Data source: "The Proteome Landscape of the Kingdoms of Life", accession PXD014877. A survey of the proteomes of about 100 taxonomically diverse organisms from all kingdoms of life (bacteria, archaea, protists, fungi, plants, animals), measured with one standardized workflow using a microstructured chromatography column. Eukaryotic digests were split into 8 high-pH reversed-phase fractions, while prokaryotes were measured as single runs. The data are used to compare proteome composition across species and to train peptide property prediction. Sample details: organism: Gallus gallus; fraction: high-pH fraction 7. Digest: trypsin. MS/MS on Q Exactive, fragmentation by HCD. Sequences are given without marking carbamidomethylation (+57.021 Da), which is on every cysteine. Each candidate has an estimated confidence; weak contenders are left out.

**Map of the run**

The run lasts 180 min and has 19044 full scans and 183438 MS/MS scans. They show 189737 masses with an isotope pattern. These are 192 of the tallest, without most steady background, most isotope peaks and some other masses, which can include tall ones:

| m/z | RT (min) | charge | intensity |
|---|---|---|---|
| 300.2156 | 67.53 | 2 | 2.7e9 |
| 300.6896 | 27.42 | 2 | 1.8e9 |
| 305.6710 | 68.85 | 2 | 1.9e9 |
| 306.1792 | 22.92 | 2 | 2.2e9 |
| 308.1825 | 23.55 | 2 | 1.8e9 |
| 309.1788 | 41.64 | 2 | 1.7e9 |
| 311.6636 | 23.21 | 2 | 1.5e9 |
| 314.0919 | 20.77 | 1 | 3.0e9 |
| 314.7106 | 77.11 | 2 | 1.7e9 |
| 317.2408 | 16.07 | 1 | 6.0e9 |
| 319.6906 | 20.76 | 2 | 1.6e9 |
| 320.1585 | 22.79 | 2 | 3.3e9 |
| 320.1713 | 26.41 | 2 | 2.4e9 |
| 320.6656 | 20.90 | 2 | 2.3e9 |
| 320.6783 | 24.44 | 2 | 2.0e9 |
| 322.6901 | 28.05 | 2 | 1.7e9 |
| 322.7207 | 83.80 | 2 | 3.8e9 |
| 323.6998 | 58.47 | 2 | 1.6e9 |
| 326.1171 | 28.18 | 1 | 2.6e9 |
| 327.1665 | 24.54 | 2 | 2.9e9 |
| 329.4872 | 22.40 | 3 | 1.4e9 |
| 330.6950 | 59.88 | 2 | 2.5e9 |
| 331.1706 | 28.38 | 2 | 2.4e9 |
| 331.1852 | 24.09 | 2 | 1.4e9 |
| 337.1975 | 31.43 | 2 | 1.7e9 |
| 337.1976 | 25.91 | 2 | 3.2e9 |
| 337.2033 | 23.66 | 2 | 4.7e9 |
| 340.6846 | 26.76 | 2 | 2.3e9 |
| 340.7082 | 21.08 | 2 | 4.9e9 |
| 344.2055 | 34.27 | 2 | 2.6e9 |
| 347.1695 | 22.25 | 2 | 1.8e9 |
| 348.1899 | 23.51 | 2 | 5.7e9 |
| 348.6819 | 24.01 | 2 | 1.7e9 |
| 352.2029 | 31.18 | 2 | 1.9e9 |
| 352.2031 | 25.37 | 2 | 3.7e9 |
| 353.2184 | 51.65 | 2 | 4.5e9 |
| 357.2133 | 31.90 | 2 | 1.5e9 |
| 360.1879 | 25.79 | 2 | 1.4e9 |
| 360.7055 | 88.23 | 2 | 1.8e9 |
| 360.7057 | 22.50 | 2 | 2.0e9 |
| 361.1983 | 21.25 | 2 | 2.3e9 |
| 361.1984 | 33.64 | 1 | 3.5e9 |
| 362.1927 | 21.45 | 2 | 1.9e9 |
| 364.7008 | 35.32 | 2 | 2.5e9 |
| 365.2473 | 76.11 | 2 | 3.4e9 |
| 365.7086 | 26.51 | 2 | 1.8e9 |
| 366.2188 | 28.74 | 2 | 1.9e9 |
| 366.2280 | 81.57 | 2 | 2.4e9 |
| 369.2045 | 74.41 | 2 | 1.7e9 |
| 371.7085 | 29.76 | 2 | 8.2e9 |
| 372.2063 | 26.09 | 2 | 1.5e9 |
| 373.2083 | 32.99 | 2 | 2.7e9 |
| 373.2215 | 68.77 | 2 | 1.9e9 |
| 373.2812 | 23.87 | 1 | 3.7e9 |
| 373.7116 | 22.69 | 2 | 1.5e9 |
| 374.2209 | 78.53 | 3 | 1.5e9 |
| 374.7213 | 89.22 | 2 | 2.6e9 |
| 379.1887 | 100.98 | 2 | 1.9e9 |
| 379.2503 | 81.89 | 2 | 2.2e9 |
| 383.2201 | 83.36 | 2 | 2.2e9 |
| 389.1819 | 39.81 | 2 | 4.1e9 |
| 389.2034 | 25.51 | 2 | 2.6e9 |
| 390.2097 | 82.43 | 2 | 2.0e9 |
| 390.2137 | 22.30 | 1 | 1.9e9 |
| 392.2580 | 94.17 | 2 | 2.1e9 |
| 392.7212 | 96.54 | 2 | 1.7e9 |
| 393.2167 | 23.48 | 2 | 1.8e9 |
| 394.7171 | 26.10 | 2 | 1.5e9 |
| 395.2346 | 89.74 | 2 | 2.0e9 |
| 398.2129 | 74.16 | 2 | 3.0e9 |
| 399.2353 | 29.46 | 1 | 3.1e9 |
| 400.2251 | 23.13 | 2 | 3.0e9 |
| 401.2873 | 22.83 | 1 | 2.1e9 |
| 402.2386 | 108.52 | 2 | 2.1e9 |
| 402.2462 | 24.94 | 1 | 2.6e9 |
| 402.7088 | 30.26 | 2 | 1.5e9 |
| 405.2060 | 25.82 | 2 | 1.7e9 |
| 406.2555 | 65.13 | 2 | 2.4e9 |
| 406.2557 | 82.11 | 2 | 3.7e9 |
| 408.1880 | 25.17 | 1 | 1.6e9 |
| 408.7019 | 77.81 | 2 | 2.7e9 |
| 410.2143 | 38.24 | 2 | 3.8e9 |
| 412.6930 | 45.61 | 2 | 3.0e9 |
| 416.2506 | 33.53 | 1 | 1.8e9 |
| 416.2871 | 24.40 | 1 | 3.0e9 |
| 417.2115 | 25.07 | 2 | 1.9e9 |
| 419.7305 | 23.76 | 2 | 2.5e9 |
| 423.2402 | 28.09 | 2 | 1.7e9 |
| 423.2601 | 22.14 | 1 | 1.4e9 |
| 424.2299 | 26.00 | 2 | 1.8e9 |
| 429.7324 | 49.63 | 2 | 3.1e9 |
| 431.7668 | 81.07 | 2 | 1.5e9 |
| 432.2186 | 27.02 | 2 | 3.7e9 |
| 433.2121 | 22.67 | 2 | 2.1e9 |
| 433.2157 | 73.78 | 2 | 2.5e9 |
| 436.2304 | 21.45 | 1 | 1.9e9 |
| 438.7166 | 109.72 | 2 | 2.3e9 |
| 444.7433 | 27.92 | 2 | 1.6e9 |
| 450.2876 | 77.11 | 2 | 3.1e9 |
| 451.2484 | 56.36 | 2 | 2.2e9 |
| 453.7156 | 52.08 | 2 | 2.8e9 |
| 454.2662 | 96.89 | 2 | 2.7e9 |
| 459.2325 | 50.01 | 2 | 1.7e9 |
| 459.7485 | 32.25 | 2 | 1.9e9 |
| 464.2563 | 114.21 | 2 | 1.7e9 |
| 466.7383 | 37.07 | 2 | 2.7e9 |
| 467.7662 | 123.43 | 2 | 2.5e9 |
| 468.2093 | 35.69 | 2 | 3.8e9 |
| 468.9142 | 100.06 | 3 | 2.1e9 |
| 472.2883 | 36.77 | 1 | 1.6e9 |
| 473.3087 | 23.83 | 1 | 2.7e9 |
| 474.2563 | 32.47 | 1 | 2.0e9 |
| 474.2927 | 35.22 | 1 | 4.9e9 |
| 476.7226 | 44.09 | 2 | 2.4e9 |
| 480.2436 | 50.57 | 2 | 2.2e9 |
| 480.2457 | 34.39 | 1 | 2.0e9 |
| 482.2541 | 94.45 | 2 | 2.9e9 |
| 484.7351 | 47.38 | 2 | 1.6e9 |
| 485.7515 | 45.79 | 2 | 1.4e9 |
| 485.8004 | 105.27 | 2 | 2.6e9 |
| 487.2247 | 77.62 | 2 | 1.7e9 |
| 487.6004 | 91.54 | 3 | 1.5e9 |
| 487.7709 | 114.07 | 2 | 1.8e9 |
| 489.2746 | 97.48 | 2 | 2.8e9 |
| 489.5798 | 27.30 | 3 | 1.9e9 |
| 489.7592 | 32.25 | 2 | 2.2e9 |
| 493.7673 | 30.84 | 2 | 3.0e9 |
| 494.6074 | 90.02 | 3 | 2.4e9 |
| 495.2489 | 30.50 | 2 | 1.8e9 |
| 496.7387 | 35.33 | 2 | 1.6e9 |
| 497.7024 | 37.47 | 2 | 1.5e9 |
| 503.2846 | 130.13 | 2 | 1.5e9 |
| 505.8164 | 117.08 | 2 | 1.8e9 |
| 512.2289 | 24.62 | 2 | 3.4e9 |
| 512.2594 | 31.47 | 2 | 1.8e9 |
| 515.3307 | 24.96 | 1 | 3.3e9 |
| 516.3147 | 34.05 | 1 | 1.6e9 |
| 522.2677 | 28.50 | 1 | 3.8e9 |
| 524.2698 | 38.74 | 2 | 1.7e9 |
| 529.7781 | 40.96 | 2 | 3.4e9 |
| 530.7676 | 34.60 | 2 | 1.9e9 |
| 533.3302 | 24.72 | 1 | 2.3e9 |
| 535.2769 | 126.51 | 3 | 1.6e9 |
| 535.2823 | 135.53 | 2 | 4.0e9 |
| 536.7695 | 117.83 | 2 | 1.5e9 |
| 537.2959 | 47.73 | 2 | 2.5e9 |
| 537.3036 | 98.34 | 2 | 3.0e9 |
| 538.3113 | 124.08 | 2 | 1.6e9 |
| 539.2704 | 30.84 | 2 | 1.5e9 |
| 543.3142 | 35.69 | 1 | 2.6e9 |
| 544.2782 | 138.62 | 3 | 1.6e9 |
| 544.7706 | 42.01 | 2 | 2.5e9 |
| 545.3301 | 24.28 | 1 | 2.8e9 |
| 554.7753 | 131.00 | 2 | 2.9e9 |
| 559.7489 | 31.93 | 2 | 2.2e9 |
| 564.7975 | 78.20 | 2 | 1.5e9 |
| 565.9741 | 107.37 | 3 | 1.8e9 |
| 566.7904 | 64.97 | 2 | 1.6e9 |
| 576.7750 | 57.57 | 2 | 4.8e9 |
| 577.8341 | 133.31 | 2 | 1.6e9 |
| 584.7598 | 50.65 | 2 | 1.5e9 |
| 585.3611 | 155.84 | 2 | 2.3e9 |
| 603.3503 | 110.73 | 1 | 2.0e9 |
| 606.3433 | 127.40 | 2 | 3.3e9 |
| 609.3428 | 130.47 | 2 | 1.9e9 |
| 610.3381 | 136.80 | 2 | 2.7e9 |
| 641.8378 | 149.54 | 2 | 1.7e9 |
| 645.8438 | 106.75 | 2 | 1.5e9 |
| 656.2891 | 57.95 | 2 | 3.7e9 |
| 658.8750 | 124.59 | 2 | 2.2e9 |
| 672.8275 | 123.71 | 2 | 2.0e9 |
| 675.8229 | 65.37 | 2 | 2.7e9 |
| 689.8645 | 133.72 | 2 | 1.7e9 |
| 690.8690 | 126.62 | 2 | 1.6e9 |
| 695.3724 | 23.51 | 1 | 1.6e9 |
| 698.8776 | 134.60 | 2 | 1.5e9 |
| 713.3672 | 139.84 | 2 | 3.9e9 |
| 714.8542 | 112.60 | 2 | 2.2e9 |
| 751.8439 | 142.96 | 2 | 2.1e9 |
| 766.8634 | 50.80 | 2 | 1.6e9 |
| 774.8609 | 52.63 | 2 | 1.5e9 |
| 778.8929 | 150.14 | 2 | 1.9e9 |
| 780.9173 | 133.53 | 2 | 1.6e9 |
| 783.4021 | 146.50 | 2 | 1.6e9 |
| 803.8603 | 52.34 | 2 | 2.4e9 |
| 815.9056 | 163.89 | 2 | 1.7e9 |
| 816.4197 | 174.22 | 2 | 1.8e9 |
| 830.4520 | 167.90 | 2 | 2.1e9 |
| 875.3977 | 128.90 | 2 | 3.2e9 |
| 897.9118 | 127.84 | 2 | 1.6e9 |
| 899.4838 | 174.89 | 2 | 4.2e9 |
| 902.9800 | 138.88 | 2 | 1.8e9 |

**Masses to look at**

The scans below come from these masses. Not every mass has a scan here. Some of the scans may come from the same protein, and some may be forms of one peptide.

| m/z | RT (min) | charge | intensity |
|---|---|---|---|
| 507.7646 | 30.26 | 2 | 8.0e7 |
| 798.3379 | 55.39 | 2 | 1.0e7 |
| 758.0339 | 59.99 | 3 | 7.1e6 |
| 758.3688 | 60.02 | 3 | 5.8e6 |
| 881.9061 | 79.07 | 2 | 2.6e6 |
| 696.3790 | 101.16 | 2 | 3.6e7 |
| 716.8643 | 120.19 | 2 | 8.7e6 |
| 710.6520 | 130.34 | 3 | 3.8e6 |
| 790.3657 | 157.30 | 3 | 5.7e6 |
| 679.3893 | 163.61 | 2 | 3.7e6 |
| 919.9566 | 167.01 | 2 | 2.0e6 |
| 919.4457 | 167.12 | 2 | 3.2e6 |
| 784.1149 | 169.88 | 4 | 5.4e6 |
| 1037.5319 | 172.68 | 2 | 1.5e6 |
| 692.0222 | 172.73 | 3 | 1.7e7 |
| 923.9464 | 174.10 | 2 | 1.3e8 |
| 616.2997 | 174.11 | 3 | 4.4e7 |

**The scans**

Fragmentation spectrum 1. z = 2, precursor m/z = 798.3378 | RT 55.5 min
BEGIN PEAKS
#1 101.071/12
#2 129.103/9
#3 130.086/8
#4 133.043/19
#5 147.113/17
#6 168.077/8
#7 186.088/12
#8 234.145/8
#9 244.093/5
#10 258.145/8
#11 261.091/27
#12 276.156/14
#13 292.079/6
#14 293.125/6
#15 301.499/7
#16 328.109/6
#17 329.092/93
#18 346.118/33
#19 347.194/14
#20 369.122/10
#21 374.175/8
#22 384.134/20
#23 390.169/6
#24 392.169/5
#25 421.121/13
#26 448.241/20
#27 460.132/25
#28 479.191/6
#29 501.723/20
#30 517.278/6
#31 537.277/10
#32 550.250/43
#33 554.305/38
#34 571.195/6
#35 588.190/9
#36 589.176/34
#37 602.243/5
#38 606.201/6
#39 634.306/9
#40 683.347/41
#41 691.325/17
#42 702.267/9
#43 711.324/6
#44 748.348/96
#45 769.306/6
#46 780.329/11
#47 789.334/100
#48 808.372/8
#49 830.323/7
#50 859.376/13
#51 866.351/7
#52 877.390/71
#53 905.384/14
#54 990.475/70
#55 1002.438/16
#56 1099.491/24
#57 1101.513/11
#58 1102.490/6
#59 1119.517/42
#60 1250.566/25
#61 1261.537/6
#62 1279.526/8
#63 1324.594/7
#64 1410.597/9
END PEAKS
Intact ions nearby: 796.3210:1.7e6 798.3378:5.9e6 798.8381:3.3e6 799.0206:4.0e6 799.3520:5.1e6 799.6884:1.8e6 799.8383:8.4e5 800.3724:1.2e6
Rank 1: QGCMELEGGGETAEK
Confidence: 0.99
Alternatives: none in contention
What each peak is: a1 (101.071) | y1-18 (129.103) | y1-17 (130.086) | immonium C(cam) (133.043) | y1 (147.113) | b2-18 (168.077) | b2 (186.088) | EGG internal (244.093) | y2-18 (258.145) | ME internal (261.091) | y2 (276.156) | CM internal (292.079) | b3-18 (328.109) | b3-17 (329.092) | b3 (346.118) | y3 (347.194) | MEL internal (374.175) | CME internal (421.121) | y4 (448.241) | b4-17 (460.132) | b5-18 (588.190) | b5-17 (589.176) | b5 (606.201) | y6 (634.306) | y7 (691.325) | y8 (748.348) | precursor-18(2+) (789.334) | b7-18 (830.323) | y9-18 (859.376) | y9 (877.390) | y10 (990.475) | y11-18 (1101.513) | y11-17 (1102.490) | y11 (1119.517) | y12 (1250.566) | y13 (1410.597)

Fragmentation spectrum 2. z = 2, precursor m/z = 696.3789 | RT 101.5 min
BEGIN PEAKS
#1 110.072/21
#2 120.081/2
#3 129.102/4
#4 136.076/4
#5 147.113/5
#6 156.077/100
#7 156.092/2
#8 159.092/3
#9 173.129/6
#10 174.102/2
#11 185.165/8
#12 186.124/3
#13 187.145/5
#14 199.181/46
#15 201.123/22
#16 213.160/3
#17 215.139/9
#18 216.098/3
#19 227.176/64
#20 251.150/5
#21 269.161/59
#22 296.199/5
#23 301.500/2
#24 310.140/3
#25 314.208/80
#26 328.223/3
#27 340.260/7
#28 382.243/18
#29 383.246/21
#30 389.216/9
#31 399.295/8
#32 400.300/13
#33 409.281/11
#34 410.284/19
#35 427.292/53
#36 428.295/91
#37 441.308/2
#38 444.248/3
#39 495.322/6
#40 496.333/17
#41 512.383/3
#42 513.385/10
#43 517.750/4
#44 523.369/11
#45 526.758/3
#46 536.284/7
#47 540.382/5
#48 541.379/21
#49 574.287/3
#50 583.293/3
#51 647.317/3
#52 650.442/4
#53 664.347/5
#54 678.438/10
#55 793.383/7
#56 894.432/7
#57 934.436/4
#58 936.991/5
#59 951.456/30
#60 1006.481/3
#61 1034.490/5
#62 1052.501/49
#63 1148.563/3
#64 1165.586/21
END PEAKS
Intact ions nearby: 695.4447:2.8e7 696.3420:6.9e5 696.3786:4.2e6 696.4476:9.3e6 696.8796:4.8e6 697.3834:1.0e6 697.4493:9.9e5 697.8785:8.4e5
Rank 1: LLITGTEQFNQK
Confidence: 0.99
Alternatives: none in contention
What each peak is: immonium F (120.081) | y1-18 (129.102) | y1 (147.113) | a2 (199.181) | b2 (227.176) | LIT internal (328.223) | b3 (340.260) | y3 (389.216) | b4 (441.308) | y9-18(2+) (517.750) | y9(2+) (526.758) | y4 (536.284) | y10-18(2+) (574.287) | y10(2+) (583.293) | y5-17 (647.317) | y5 (664.347) | y6 (793.383) | y7 (894.432) | y8-17 (934.436) | y8 (951.456) | y9-18 (1034.490) | y9 (1052.501) | y10-17 (1148.563) | y10 (1165.586)

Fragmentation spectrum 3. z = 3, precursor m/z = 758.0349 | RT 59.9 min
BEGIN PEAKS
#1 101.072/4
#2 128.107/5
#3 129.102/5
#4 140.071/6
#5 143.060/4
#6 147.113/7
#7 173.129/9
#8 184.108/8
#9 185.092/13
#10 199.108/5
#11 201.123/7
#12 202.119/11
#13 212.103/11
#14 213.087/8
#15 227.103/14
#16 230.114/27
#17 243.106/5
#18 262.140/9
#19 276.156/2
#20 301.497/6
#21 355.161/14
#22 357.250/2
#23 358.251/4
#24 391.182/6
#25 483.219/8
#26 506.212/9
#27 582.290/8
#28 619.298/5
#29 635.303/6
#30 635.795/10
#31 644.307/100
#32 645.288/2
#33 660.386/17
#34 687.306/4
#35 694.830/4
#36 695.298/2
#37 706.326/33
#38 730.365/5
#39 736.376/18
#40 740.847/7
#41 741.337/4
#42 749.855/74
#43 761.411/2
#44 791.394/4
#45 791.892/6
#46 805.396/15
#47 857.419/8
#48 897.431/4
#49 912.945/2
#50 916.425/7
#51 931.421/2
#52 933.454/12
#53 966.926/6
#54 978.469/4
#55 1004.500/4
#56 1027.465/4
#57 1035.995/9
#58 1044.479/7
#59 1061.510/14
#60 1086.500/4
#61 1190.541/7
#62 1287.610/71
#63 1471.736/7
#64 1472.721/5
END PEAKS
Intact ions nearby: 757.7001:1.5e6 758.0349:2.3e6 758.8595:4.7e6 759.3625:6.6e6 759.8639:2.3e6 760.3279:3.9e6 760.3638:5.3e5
Rank 1: VTDNQNQPELQNESLREEK with an M+1 precursor
Confidence: 0.90
Alternatives: none in contention
What each peak is: immonium Q (101.072) | y1-18 (129.102) | y1 (147.113) | a2 (173.129) | b2 (201.123) | y2 (276.156) | y12(2+) (736.376) | y6 (761.411) | y13-18(2+) (791.394) | y13-17(2+) (791.892) | y14(2+) (857.419) | y15-17(2+) (912.945) | y16(2+) (978.469) | y8 (1004.500) | y17-17(2+) (1027.465) | y17(2+) (1035.995) | y18(2+) (1086.500) | y12 (1471.736)

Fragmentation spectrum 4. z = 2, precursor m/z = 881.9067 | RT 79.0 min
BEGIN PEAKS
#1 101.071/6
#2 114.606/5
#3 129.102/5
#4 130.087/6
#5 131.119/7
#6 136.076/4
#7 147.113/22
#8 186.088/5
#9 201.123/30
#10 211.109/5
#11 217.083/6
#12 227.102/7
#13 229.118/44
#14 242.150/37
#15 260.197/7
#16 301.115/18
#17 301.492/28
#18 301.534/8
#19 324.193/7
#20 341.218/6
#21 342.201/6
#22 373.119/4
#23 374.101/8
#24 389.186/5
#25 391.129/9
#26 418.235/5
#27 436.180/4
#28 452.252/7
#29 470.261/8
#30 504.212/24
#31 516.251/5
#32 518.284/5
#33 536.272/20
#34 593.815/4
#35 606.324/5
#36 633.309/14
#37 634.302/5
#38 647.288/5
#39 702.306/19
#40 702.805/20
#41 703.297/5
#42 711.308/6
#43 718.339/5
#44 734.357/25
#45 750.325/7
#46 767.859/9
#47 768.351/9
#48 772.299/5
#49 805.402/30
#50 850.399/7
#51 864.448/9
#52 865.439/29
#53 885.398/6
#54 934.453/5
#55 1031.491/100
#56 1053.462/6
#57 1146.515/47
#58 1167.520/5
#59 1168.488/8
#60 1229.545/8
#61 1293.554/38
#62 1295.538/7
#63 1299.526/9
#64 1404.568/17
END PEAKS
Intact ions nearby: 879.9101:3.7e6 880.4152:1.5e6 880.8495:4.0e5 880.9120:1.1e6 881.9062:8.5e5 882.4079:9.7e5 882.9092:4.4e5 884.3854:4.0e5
Rank 1: EVLQM[Oxidation]DPEATDEEIK
Confidence: 0.99
Alternatives: none in contention
What each peak is: immonium Q (101.071) | y1-18 (129.102) | y1-17 (130.087) | y1 (147.113) | a2 (201.123) | b2-18 (211.109) | TD internal (217.083) | PE internal (227.102) | b2 (229.118) | LQ internal (242.150) | y2 (260.197) | b3-18 (324.193) | VLQ internal (341.218) | b3 (342.201) | LQM[Oxidation] internal (389.186) | QM[Oxidation]D internal (391.129) | b4-18 (452.252) | b4 (470.261) | LQM[Oxidation]D internal (504.212) | y9(2+) (516.251) | y4 (518.284) | y5 (633.309) | y11(2+) (647.288) | y12-18(2+) (702.306) | y12-17(2+) (702.805) | y12(2+) (711.308) | y6 (734.357) | y13(2+) (767.859) | y7 (805.402) | y9 (1031.491) | y10 (1146.515) | y11 (1293.554) | y12-17 (1404.568)

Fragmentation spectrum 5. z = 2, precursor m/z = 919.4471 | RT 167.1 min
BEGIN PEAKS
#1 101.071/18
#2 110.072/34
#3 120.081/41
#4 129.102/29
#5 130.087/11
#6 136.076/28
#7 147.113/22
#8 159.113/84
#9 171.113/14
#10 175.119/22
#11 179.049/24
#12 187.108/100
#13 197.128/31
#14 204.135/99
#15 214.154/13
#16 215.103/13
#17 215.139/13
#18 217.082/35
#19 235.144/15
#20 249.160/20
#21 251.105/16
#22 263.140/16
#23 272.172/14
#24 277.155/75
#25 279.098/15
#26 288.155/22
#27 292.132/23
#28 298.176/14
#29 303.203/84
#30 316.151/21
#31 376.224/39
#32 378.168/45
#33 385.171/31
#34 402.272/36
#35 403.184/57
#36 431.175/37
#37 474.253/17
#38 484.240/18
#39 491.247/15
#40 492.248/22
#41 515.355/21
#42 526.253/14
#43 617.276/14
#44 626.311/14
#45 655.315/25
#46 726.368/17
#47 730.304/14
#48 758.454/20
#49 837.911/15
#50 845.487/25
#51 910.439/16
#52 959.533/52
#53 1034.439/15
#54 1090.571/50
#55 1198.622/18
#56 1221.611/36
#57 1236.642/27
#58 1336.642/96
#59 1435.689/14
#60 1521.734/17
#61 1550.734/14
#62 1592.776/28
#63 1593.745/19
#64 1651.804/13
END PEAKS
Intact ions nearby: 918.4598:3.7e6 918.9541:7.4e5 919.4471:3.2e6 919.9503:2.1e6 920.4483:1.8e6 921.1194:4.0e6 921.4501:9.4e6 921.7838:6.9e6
Rank 1: SVTDVDMMNSGWLVVGK
Confidence: 0.99
Alternatives: none in contention
What each peak is: y1-18 (129.102) | y1-17 (130.087) | y1 (147.113) | a2 (159.113) | b2 (187.108) | y2 (204.135) | DV internal (215.103) | TD internal (217.082) | b3 (288.155) | y3 (303.203) | VTD internal (316.151) | b4-18 (385.171) | y4 (402.272) | b4 (403.184) | TDVD internal (431.175) | b5-18 (484.240) | y5 (515.355) | b6 (617.276) | b7-18 (730.304) | y7 (758.454) | y8 (845.487) | precursor-18(2+) (910.439) | y9 (959.533) | y10 (1090.571) | y11 (1221.611) | y12 (1336.642) | y14 (1550.734)

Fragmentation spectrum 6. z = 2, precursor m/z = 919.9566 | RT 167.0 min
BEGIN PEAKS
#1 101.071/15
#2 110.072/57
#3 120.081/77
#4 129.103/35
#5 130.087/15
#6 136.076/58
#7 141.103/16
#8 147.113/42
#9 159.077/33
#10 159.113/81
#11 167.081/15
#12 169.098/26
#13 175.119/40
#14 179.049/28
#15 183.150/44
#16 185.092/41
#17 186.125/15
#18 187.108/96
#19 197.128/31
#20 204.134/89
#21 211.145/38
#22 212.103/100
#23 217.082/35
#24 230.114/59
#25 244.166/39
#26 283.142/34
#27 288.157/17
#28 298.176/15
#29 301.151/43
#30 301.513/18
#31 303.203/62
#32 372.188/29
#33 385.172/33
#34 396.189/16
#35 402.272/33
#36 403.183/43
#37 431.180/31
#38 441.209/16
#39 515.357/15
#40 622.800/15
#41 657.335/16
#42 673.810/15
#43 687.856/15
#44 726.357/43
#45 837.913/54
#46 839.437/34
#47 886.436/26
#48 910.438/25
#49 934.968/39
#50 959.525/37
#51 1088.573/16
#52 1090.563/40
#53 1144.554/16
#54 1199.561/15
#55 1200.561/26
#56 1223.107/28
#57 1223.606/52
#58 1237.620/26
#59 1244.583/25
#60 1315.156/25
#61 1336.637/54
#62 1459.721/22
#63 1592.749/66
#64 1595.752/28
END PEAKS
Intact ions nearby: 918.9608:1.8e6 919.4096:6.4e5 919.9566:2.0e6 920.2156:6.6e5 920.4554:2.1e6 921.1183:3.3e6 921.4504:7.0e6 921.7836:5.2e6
Rank 1: SVTDVDMMNSGWLVVGK with an M+1 precursor
Confidence: 0.90
Alternatives: none in contention
What each peak is: y1-18 (129.103) | y1-17 (130.087) | y1 (147.113) | a2 (159.113) | b2-18 (169.098) | y2-18 (186.125) | b2 (187.108) | y2 (204.134) | b3 (288.157) | y3 (303.203) | b4-18 (385.172) | y4 (402.272) | b4 (403.183) | TDVD internal (431.180) | y5 (515.357) | precursor-18(2+) (910.438) | y9 (959.525) | y10 (1090.563) | y12 (1336.637)

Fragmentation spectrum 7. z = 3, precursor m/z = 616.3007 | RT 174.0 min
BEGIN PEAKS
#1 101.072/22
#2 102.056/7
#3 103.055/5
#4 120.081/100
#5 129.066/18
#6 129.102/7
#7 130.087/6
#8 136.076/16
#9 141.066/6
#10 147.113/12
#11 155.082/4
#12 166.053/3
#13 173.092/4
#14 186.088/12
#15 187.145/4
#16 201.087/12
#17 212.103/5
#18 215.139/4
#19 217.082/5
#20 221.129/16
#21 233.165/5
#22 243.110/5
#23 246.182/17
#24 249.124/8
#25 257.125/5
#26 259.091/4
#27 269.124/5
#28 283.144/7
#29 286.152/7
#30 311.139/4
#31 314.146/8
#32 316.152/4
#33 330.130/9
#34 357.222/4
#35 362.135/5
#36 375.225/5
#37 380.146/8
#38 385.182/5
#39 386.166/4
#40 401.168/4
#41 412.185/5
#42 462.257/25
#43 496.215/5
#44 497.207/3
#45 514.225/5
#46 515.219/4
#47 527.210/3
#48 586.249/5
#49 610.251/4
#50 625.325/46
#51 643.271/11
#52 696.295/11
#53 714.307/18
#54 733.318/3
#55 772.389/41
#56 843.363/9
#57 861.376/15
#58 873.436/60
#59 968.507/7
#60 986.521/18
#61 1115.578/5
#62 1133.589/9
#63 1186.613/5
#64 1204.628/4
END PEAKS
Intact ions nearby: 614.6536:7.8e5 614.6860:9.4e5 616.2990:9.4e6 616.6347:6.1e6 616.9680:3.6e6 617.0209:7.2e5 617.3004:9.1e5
Rank 1: GAGGAAEEAFLTFYSEVK
Confidence: 0.99
Alternatives: none in contention
What each peak is: a2 (101.072) | immonium E (102.056) | immonium F (120.081) | b2 (129.066) | y1-18 (129.102) | y1-17 (130.087) | immonium Y (136.076) | y1 (147.113) | AE-28 internal (173.092) | b3 (186.088) | LT-28 internal (187.145) | AE internal (201.087) | LT internal (215.139) | SE internal (217.082) | TF-28 internal (221.129) | b4 (243.110) | y2 (246.182) | TF internal (249.124) | AGGA internal (257.125) | EE internal (259.091) | FY-28 internal (283.144) | a5 (286.152) | FY internal (311.139) | b5 (314.146) | SEV internal (316.152) | AEE internal (330.130) | YSE-18 internal (362.135) | y3 (375.225) | YSE internal (380.146) | b6 (385.182) | AAEE internal (401.168) | TFY internal (412.185) | y4 (462.257) | b7-18 (496.215) | b7 (514.225) | y5 (625.325) | b8 (643.271) | b9-18 (696.295) | b9 (714.307) | y6 (772.389) | b10-18 (843.363) | b10 (861.376) | y7 (873.436) | y8-18 (968.507) | y8 (986.521) | y9-18 (1115.578) | y9 (1133.589) | y10-18 (1186.613) | y10 (1204.628)

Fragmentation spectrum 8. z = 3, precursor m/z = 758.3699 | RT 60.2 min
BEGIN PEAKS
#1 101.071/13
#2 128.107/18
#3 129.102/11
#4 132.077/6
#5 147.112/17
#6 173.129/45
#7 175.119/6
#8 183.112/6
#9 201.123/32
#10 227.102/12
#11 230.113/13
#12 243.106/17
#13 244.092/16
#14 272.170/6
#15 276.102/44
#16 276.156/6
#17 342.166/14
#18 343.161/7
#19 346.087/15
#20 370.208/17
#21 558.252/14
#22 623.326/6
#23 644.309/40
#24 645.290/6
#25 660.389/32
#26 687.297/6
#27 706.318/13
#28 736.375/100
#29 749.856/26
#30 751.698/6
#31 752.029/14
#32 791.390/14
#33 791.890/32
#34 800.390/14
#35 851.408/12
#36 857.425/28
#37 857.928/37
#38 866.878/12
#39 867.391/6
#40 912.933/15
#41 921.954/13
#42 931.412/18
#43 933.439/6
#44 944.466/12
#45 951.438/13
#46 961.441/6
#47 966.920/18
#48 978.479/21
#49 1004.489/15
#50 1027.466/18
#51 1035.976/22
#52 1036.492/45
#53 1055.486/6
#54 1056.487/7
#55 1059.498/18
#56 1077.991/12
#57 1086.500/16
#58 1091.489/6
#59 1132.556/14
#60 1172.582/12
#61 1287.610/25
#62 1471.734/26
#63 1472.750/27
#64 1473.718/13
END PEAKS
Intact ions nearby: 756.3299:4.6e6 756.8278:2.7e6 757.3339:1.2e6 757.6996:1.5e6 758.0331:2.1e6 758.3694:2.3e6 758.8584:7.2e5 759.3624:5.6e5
Rank 1: VTDNQNQPELQNESLREEK with an M+2 precursor
Confidence: 0.99
Alternatives: none in contention
What each peak is: immonium Q (101.071) | y1-18 (129.102) | y1 (147.112) | a2 (173.129) | b2-18 (183.112) | b2 (201.123) | PE internal (227.102) | NE internal (244.092) | y2 (276.156) | b5 (558.252) | y10(2+) (623.326) | y12(2+) (736.375) | precursor-18(3+) (751.698) | precursor-17(3+) (752.029) | y13-18(2+) (791.390) | y13-17(2+) (791.890) | y13(2+) (800.390) | y14(2+) (857.425) | y14(2+)+i (857.928) | y15-17(2+) (912.933) | y16(2+) (978.479) | y8 (1004.489) | y17-17(2+) (1027.466) | y17(2+) (1035.976) | y18-17(2+) (1077.991) | y18(2+) (1086.500) | y9 (1132.556) | y12 (1471.734)

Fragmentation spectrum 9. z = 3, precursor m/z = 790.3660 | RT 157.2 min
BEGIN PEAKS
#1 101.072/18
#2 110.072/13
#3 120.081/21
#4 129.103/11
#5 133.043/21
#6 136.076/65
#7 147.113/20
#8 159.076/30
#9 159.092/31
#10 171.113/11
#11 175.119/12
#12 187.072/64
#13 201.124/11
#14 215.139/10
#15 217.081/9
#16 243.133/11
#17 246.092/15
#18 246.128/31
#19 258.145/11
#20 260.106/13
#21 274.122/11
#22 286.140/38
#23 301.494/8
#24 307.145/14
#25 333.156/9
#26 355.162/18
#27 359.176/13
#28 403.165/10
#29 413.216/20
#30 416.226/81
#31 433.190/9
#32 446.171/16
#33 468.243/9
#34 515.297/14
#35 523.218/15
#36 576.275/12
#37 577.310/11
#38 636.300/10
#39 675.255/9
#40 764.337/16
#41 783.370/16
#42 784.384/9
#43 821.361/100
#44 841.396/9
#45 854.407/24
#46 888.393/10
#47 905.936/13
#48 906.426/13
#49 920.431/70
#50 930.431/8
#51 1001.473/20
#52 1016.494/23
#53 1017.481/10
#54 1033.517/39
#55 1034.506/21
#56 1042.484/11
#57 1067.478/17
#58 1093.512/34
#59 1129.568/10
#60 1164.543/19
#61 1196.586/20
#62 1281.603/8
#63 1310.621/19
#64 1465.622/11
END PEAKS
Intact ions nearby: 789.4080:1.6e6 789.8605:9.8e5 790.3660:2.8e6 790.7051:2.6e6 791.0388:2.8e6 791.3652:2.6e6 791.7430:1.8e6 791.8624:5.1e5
Rank 1: DAVCIENGSLNYLVGGMYHEK
Confidence: 0.99
Alternatives: none in contention
What each peak is: immonium H (110.072) | y1-18 (129.103) | immonium C(cam) (133.043) | immonium Y (136.076) | y1 (147.113) | a2 (159.076) | b2 (187.072) | SL internal (201.124) | IE-28 internal (215.139) | IE internal (243.133) | GGM internal (246.092) | CI-28 internal (246.128) | a3 (258.145) | VC internal (260.106) | CI internal (274.122) | b3 (286.140) | CIE internal (403.165) | y3 (413.216) | b4 (446.171) | y4 (576.275) | y6 (764.337) | y14(2+) (784.384) | y7 (821.361) | y8 (920.431) | y9-17 (1016.494) | y9 (1033.517) | y18(2+) (1042.484) | y10 (1196.586) | y11 (1310.621)
Likely also present: IGDEYFAFITDCK, charge 2, m/z 789.86; its peaks: b2 (171.113) | y2 (307.145) | y4 (523.218) | y5 (636.300) | y6 (783.370) | y7 (854.407) | y8 (1001.473) | y9 (1164.543)

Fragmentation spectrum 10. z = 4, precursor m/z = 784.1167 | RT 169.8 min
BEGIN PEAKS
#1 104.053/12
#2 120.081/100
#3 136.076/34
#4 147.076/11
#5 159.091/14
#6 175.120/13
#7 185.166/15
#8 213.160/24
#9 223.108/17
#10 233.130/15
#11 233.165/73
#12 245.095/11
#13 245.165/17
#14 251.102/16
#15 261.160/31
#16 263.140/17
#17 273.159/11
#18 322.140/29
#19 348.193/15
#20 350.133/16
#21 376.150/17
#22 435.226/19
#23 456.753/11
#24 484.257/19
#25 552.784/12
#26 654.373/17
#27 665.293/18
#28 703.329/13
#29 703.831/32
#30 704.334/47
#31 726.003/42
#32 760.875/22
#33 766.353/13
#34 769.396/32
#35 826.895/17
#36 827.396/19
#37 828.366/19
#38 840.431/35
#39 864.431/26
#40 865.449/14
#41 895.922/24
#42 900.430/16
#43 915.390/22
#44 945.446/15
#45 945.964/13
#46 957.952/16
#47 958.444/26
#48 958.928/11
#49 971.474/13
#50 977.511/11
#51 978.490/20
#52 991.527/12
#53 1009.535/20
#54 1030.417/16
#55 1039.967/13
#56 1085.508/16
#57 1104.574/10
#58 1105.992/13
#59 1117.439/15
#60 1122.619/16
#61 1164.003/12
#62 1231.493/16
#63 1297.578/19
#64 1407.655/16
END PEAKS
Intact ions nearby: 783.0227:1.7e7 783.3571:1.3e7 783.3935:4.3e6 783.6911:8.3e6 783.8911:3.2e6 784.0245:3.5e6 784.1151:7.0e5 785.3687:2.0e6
Rank 1: FLSYALIDPSHEGTAEGMENMADAVTHAR
Confidence: 0.90
Alternatives: none in contention
What each peak is: immonium M (104.053) | immonium F (120.081) | immonium Y (136.076) | y1 (175.120) | a2 (233.165) | b2 (261.160) | SYA internal (322.140) | b3 (348.193) | LSYA internal (435.226) | y4 (484.257) | y6 (654.373) | y7 (769.396) | y8 (840.431) | y27(3+) (958.444) | y9 (971.474) | y10 (1085.508) | y21(2+) (1105.992)

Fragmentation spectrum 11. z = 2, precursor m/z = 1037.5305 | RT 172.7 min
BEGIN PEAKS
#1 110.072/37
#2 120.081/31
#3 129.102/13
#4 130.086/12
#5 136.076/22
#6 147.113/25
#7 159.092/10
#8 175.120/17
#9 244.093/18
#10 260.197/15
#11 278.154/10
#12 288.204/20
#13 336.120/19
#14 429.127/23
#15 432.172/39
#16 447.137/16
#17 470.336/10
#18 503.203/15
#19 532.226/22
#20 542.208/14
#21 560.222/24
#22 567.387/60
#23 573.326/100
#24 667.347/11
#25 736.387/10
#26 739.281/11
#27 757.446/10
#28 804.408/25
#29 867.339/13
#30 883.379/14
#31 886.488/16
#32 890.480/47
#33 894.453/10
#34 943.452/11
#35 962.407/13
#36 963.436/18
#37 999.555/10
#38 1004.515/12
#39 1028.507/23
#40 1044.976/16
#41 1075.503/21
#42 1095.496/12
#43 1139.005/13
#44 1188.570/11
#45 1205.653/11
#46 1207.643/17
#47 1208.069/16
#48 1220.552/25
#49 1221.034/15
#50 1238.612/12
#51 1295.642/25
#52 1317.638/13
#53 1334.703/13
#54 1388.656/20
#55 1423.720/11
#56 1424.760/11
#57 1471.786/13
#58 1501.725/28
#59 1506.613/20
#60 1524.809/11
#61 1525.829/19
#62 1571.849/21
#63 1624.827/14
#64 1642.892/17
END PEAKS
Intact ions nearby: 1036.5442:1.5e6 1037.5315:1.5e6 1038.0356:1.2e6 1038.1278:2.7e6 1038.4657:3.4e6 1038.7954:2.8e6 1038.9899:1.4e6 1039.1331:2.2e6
Rank 1: YMHAGSSDLLLEAIPESLK
Confidence: 0.99
Alternatives: none in contention
What each peak is: immonium H (110.072) | y1-18 (129.102) | y1-17 (130.086) | immonium Y (136.076) | y1 (147.113) | y2 (260.197) | b3 (432.172) | b4 (503.203) | b5 (560.222) | y5 (573.326) | y7 (757.446) | y8 (886.488) | y17(2+) (890.480) | b9 (962.407) | b10 (1075.503) | b11 (1188.570) | b13 (1388.656) | b14 (1501.725) | y15 (1571.849) | y16 (1642.892)

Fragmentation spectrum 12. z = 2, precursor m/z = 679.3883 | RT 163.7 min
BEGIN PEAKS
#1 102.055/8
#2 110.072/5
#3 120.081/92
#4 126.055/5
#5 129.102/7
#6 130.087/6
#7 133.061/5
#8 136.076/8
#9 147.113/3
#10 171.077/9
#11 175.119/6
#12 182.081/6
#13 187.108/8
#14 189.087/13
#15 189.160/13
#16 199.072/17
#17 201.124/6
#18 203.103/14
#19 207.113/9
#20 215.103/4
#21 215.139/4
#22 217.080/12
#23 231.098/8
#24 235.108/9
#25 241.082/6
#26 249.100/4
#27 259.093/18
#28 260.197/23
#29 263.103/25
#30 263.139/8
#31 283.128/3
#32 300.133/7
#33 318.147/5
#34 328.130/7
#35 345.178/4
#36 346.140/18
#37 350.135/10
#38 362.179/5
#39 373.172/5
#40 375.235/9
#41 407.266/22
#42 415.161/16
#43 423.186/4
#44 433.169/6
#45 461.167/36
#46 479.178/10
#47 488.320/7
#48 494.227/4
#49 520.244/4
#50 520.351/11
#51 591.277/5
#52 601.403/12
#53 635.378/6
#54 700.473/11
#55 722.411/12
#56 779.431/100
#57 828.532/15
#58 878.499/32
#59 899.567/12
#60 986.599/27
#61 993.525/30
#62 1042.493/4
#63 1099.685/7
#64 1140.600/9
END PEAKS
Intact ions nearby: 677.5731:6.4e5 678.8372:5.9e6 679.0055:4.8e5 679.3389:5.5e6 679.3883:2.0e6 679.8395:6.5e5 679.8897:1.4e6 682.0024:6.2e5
Rank 1: EEISAQVLLSLR
Confidence: 0.99
Alternatives: none in contention
What each peak is: a1 (102.055) | y1 (175.119) | a2 (231.098) | b2-18 (241.082) | b2 (259.093) | y3 (375.235) | y4 (488.320) | y5 (601.403) | y6 (700.473) | y7 (828.532) | y8 (899.567) | y9 (986.599) | y10 (1099.685)

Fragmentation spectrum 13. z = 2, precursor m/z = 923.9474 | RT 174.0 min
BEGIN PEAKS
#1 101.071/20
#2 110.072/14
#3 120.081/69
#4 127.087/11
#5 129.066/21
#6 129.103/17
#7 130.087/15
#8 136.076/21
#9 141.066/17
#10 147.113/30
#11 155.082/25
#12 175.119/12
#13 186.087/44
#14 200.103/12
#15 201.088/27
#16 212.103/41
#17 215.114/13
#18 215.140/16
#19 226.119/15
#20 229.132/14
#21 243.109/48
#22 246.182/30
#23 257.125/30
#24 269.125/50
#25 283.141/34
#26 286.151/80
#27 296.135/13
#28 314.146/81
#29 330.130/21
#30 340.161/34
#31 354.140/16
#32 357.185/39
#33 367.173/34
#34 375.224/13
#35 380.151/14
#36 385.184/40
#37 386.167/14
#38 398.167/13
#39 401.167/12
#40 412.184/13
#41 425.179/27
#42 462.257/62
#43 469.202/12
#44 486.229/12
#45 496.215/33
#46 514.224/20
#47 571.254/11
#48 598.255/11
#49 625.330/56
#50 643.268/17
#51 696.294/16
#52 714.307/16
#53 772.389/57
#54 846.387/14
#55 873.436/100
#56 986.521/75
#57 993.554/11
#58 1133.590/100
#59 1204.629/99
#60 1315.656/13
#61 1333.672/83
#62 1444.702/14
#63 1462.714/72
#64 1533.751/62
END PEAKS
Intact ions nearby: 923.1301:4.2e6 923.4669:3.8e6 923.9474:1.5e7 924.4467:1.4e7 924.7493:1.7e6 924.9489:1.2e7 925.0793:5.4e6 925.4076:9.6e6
The same neutral mass as scan 7, in a different charge state and at about the same time. Recurring here: scan 7's y2, y3, y4, y6, y7, y8, y9 and y10.
Rank 1: GAGGAAEEAFLTFYSEVK
Confidence: 0.99
Alternatives: none in contention
What each peak is: a2 (101.071) | immonium F (120.081) | b2 (129.066) | y1-18 (129.103) | y1-17 (130.087) | immonium Y (136.076) | y1 (147.113) | b3 (186.087) | GAA internal (200.103) | AE internal (201.088) | a4 (215.114) | LT internal (215.140) | b4 (243.109) | y2 (246.182) | AGGA internal (257.125) | a5 (286.151) | b5-18 (296.135) | b5 (314.146) | AEE internal (330.130) | b6-18 (367.173) | y3 (375.224) | b6 (385.184) | AAEE internal (401.167) | y4 (462.257) | a7 (486.229) | b7-18 (496.215) | b7 (514.224) | b8 (643.268) | b9-18 (696.294) | b9 (714.307) | y6 (772.389) | y7 (873.436) | y8 (986.521) | y9 (1133.590) | y10 (1204.629) | y11-18 (1315.656) | y11 (1333.672) | y12-18 (1444.702) | y12 (1462.714) | y13 (1533.751)

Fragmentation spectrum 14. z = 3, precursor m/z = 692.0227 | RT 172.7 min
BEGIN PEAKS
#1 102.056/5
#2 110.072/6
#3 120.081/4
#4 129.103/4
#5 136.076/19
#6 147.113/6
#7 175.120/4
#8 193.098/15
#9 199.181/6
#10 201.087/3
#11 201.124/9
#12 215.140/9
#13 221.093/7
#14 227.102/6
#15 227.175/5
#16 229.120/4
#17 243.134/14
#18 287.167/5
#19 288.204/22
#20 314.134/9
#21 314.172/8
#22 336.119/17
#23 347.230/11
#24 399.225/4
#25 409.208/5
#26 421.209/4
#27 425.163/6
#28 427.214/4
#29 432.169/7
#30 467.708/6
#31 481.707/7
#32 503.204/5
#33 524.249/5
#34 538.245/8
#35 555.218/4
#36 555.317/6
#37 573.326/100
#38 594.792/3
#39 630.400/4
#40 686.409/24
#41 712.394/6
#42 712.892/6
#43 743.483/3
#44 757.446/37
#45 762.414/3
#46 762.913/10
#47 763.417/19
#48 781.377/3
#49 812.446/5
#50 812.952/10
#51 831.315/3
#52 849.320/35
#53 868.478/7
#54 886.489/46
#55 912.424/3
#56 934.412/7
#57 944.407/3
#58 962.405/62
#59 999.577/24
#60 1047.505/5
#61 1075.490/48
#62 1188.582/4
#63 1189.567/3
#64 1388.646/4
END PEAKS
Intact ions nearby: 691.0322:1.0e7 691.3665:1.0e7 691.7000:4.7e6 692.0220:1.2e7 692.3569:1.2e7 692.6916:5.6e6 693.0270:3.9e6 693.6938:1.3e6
The same neutral mass as scan 11, in a different charge state and at about the same time. Shared peaks include that scan's b9, b10, b11, b13, y1, y5, y7 and y8.
Rank 1: YMHAGSSDLLLEAIPESLK
Confidence: 0.99
Alternatives: none in contention
What each peak is: immonium E (102.056) | immonium H (110.072) | y1-18 (129.103) | immonium Y (136.076) | y1 (147.113) | LL-28 internal (199.181) | EA internal (201.087) | SL internal (201.124) | LE-28 internal (215.140) | PE internal (227.102) | LL internal (227.175) | DL internal (229.120) | LE internal (243.134) | y5(2+) (287.167) | PES internal (314.134) | LEA internal (314.172) | y3 (347.230) | b8(2+) (425.163) | b3 (432.169) | b9(2+) (481.707) | b4 (503.204) | b10(2+) (538.245) | y5-18 (555.317) | y5 (573.326) | b11(2+) (594.792) | y6 (686.409) | y7 (757.446) | y16-18(2+) (812.952) | b8-18 (831.315) | b8 (849.320) | y8-18 (868.478) | y8 (886.489) | a9 (934.412) | b9 (962.405) | y9 (999.577) | b10 (1075.490) | b11 (1188.582) | b13 (1388.646)

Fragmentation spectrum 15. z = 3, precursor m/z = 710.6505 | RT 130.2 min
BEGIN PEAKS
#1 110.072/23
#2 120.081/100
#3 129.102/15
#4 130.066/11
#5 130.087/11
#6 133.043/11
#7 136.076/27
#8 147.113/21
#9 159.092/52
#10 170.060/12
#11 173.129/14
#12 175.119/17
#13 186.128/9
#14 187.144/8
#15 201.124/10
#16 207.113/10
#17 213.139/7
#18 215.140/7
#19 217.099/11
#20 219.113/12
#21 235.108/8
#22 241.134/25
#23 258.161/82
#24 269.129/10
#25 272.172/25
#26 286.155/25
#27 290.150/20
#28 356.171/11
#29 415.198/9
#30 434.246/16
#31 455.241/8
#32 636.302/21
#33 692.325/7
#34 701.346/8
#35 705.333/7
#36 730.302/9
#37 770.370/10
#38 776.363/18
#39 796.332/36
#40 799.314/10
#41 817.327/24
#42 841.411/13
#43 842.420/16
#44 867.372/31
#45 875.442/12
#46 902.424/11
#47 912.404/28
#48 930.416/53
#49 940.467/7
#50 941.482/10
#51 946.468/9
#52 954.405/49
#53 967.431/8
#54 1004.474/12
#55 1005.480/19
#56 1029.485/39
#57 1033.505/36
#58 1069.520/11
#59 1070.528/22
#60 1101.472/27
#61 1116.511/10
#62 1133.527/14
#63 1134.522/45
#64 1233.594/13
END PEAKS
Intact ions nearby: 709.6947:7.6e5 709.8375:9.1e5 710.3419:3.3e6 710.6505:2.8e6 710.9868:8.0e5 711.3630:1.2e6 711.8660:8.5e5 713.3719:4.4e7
Rank 1: FAHVCDSLVFSACSDGMVK
Confidence: 0.99
Alternatives: none in contention
What each peak is: immonium H (110.072) | immonium F (120.081) | y1-18 (129.102) | y1-17 (130.087) | immonium C(cam) (133.043) | y1 (147.113) | SL-28 internal (173.129) | SL internal (201.124) | FS-28 internal (207.113) | FS-18 internal (217.099) | b2 (219.113) | FS internal (235.108) | b3 (356.171) | y4 (434.246) | b4 (455.241) | y6 (636.302) | y13-17(2+) (692.325) | b6 (730.302) | y7 (796.332) | b7-18 (799.314) | b7 (817.327) | y8 (867.372) | a8 (902.424) | b8-18 (912.404) | b8 (930.416) | y9 (954.405) | b9 (1029.485) | y10 (1101.472)
Likely also present: WVEYGLM[Oxidation]FTEK, charge 2, m/z 709.84; its peaks: b2 (286.155) | b3 (415.198) | y7 (841.411) | y8 (1004.474) | y9 (1133.527)

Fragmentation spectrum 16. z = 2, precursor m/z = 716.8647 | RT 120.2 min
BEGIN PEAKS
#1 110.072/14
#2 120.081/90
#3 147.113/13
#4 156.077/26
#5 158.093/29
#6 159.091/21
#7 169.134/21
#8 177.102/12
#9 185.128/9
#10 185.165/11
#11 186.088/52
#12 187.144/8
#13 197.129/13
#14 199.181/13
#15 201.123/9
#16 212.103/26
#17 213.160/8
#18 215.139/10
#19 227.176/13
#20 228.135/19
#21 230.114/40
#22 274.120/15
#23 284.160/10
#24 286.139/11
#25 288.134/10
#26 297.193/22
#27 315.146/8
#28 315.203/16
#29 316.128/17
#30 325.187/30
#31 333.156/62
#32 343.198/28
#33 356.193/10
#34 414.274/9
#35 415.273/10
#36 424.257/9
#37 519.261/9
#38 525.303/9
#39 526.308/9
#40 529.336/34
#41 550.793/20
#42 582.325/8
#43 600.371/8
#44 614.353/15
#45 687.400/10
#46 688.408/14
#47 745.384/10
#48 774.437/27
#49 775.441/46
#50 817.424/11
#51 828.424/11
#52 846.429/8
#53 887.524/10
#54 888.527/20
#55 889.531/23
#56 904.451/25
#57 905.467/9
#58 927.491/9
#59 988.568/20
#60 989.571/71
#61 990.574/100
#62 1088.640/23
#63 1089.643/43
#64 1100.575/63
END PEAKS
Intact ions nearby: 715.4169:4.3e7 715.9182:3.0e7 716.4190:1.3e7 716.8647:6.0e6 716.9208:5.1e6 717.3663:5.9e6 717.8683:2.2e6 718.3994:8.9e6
Rank 1: NAFPVSGQLYTVH
Confidence: 0.99
Alternatives: none in contention
What each peak is: immonium H (110.072) | immonium F (120.081) | y1 (156.077) | a2 (158.093) | b2 (186.088) | PVS internal (284.160) | b3-18 (315.146) | b3-17 (316.128) | b3 (333.156) | y3 (356.193) | y4 (519.261) | y10(2+) (550.793) | PVSGQL internal (582.325) | y7 (817.424) | y8 (904.451) | y10 (1100.575)

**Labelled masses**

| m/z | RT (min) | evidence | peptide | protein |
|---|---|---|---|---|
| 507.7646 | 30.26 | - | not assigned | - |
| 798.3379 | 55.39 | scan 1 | QGCMELEGGGETAEK | GBF1 |
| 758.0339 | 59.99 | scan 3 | VTDNQNQPELQNESLREEK with an M+1 precursor | GBF1 |
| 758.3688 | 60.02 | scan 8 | VTDNQNQPELQNESLREEK with an M+2 precursor | GBF1 |
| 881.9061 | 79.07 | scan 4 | EVLQM[Oxidation]DPEATDEEIK | DNAJC8 |
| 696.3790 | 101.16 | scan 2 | LLITGTEQFNQK | GBF1 |
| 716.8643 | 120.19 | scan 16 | NAFPVSGQLYTVH | GBF1 |
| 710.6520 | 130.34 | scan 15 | FAHVCDSLVFSACSDGMVK | WDR89 |
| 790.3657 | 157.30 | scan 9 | DAVCIENGSLNYLVGGMYHEK | WDR89 |
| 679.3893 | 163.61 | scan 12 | EEISAQVLLSLR | GBF1 |
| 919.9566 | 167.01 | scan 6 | SVTDVDMMNSGWLVVGK with an M+1 precursor | GBF1 |
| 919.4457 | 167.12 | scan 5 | SVTDVDMMNSGWLVVGK | GBF1 |
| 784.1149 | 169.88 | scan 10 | FLSYALIDPSHEGTAEGMENMADAVTHAR | GBF1 |
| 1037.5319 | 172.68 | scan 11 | YMHAGSSDLLLEAIPESLK | GBF1 |
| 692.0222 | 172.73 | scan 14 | YMHAGSSDLLLEAIPESLK | GBF1 |
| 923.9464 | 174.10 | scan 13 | GAGGAAEEAFLTFYSEVK | DNAJC8 |
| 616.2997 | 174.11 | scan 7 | GAGGAAEEAFLTFYSEVK | DNAJC8 |

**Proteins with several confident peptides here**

- Scans 1, 2, 3, 5, 6, 8, 10, 11, 12, 14 and 16: 8 peptides of Golgi-specific brefeldin A-resistance guanine nucleotide exchange factor 1 (GBF1, A0A8V0ZGA4). These scans cover residues 98-126, 364-382, 600-612, 697-711, 739-750, 1251-1262, 1372-1388 and 1687-1705 of its 1896 residues.
- Scans 4, 7 and 13: 2 peptides of DnaJ homolog subfamily C member 8 (DNAJC8, F1ND15). These scans cover residues 8-25 and 57-71 of its 250 residues.
- Scans 9 and 15: 2 peptides of WD repeat-containing protein 89 (WDR89, A0A8V0Z3Z7). These scans cover residues 347-365 and 535-555 of its 681 residues.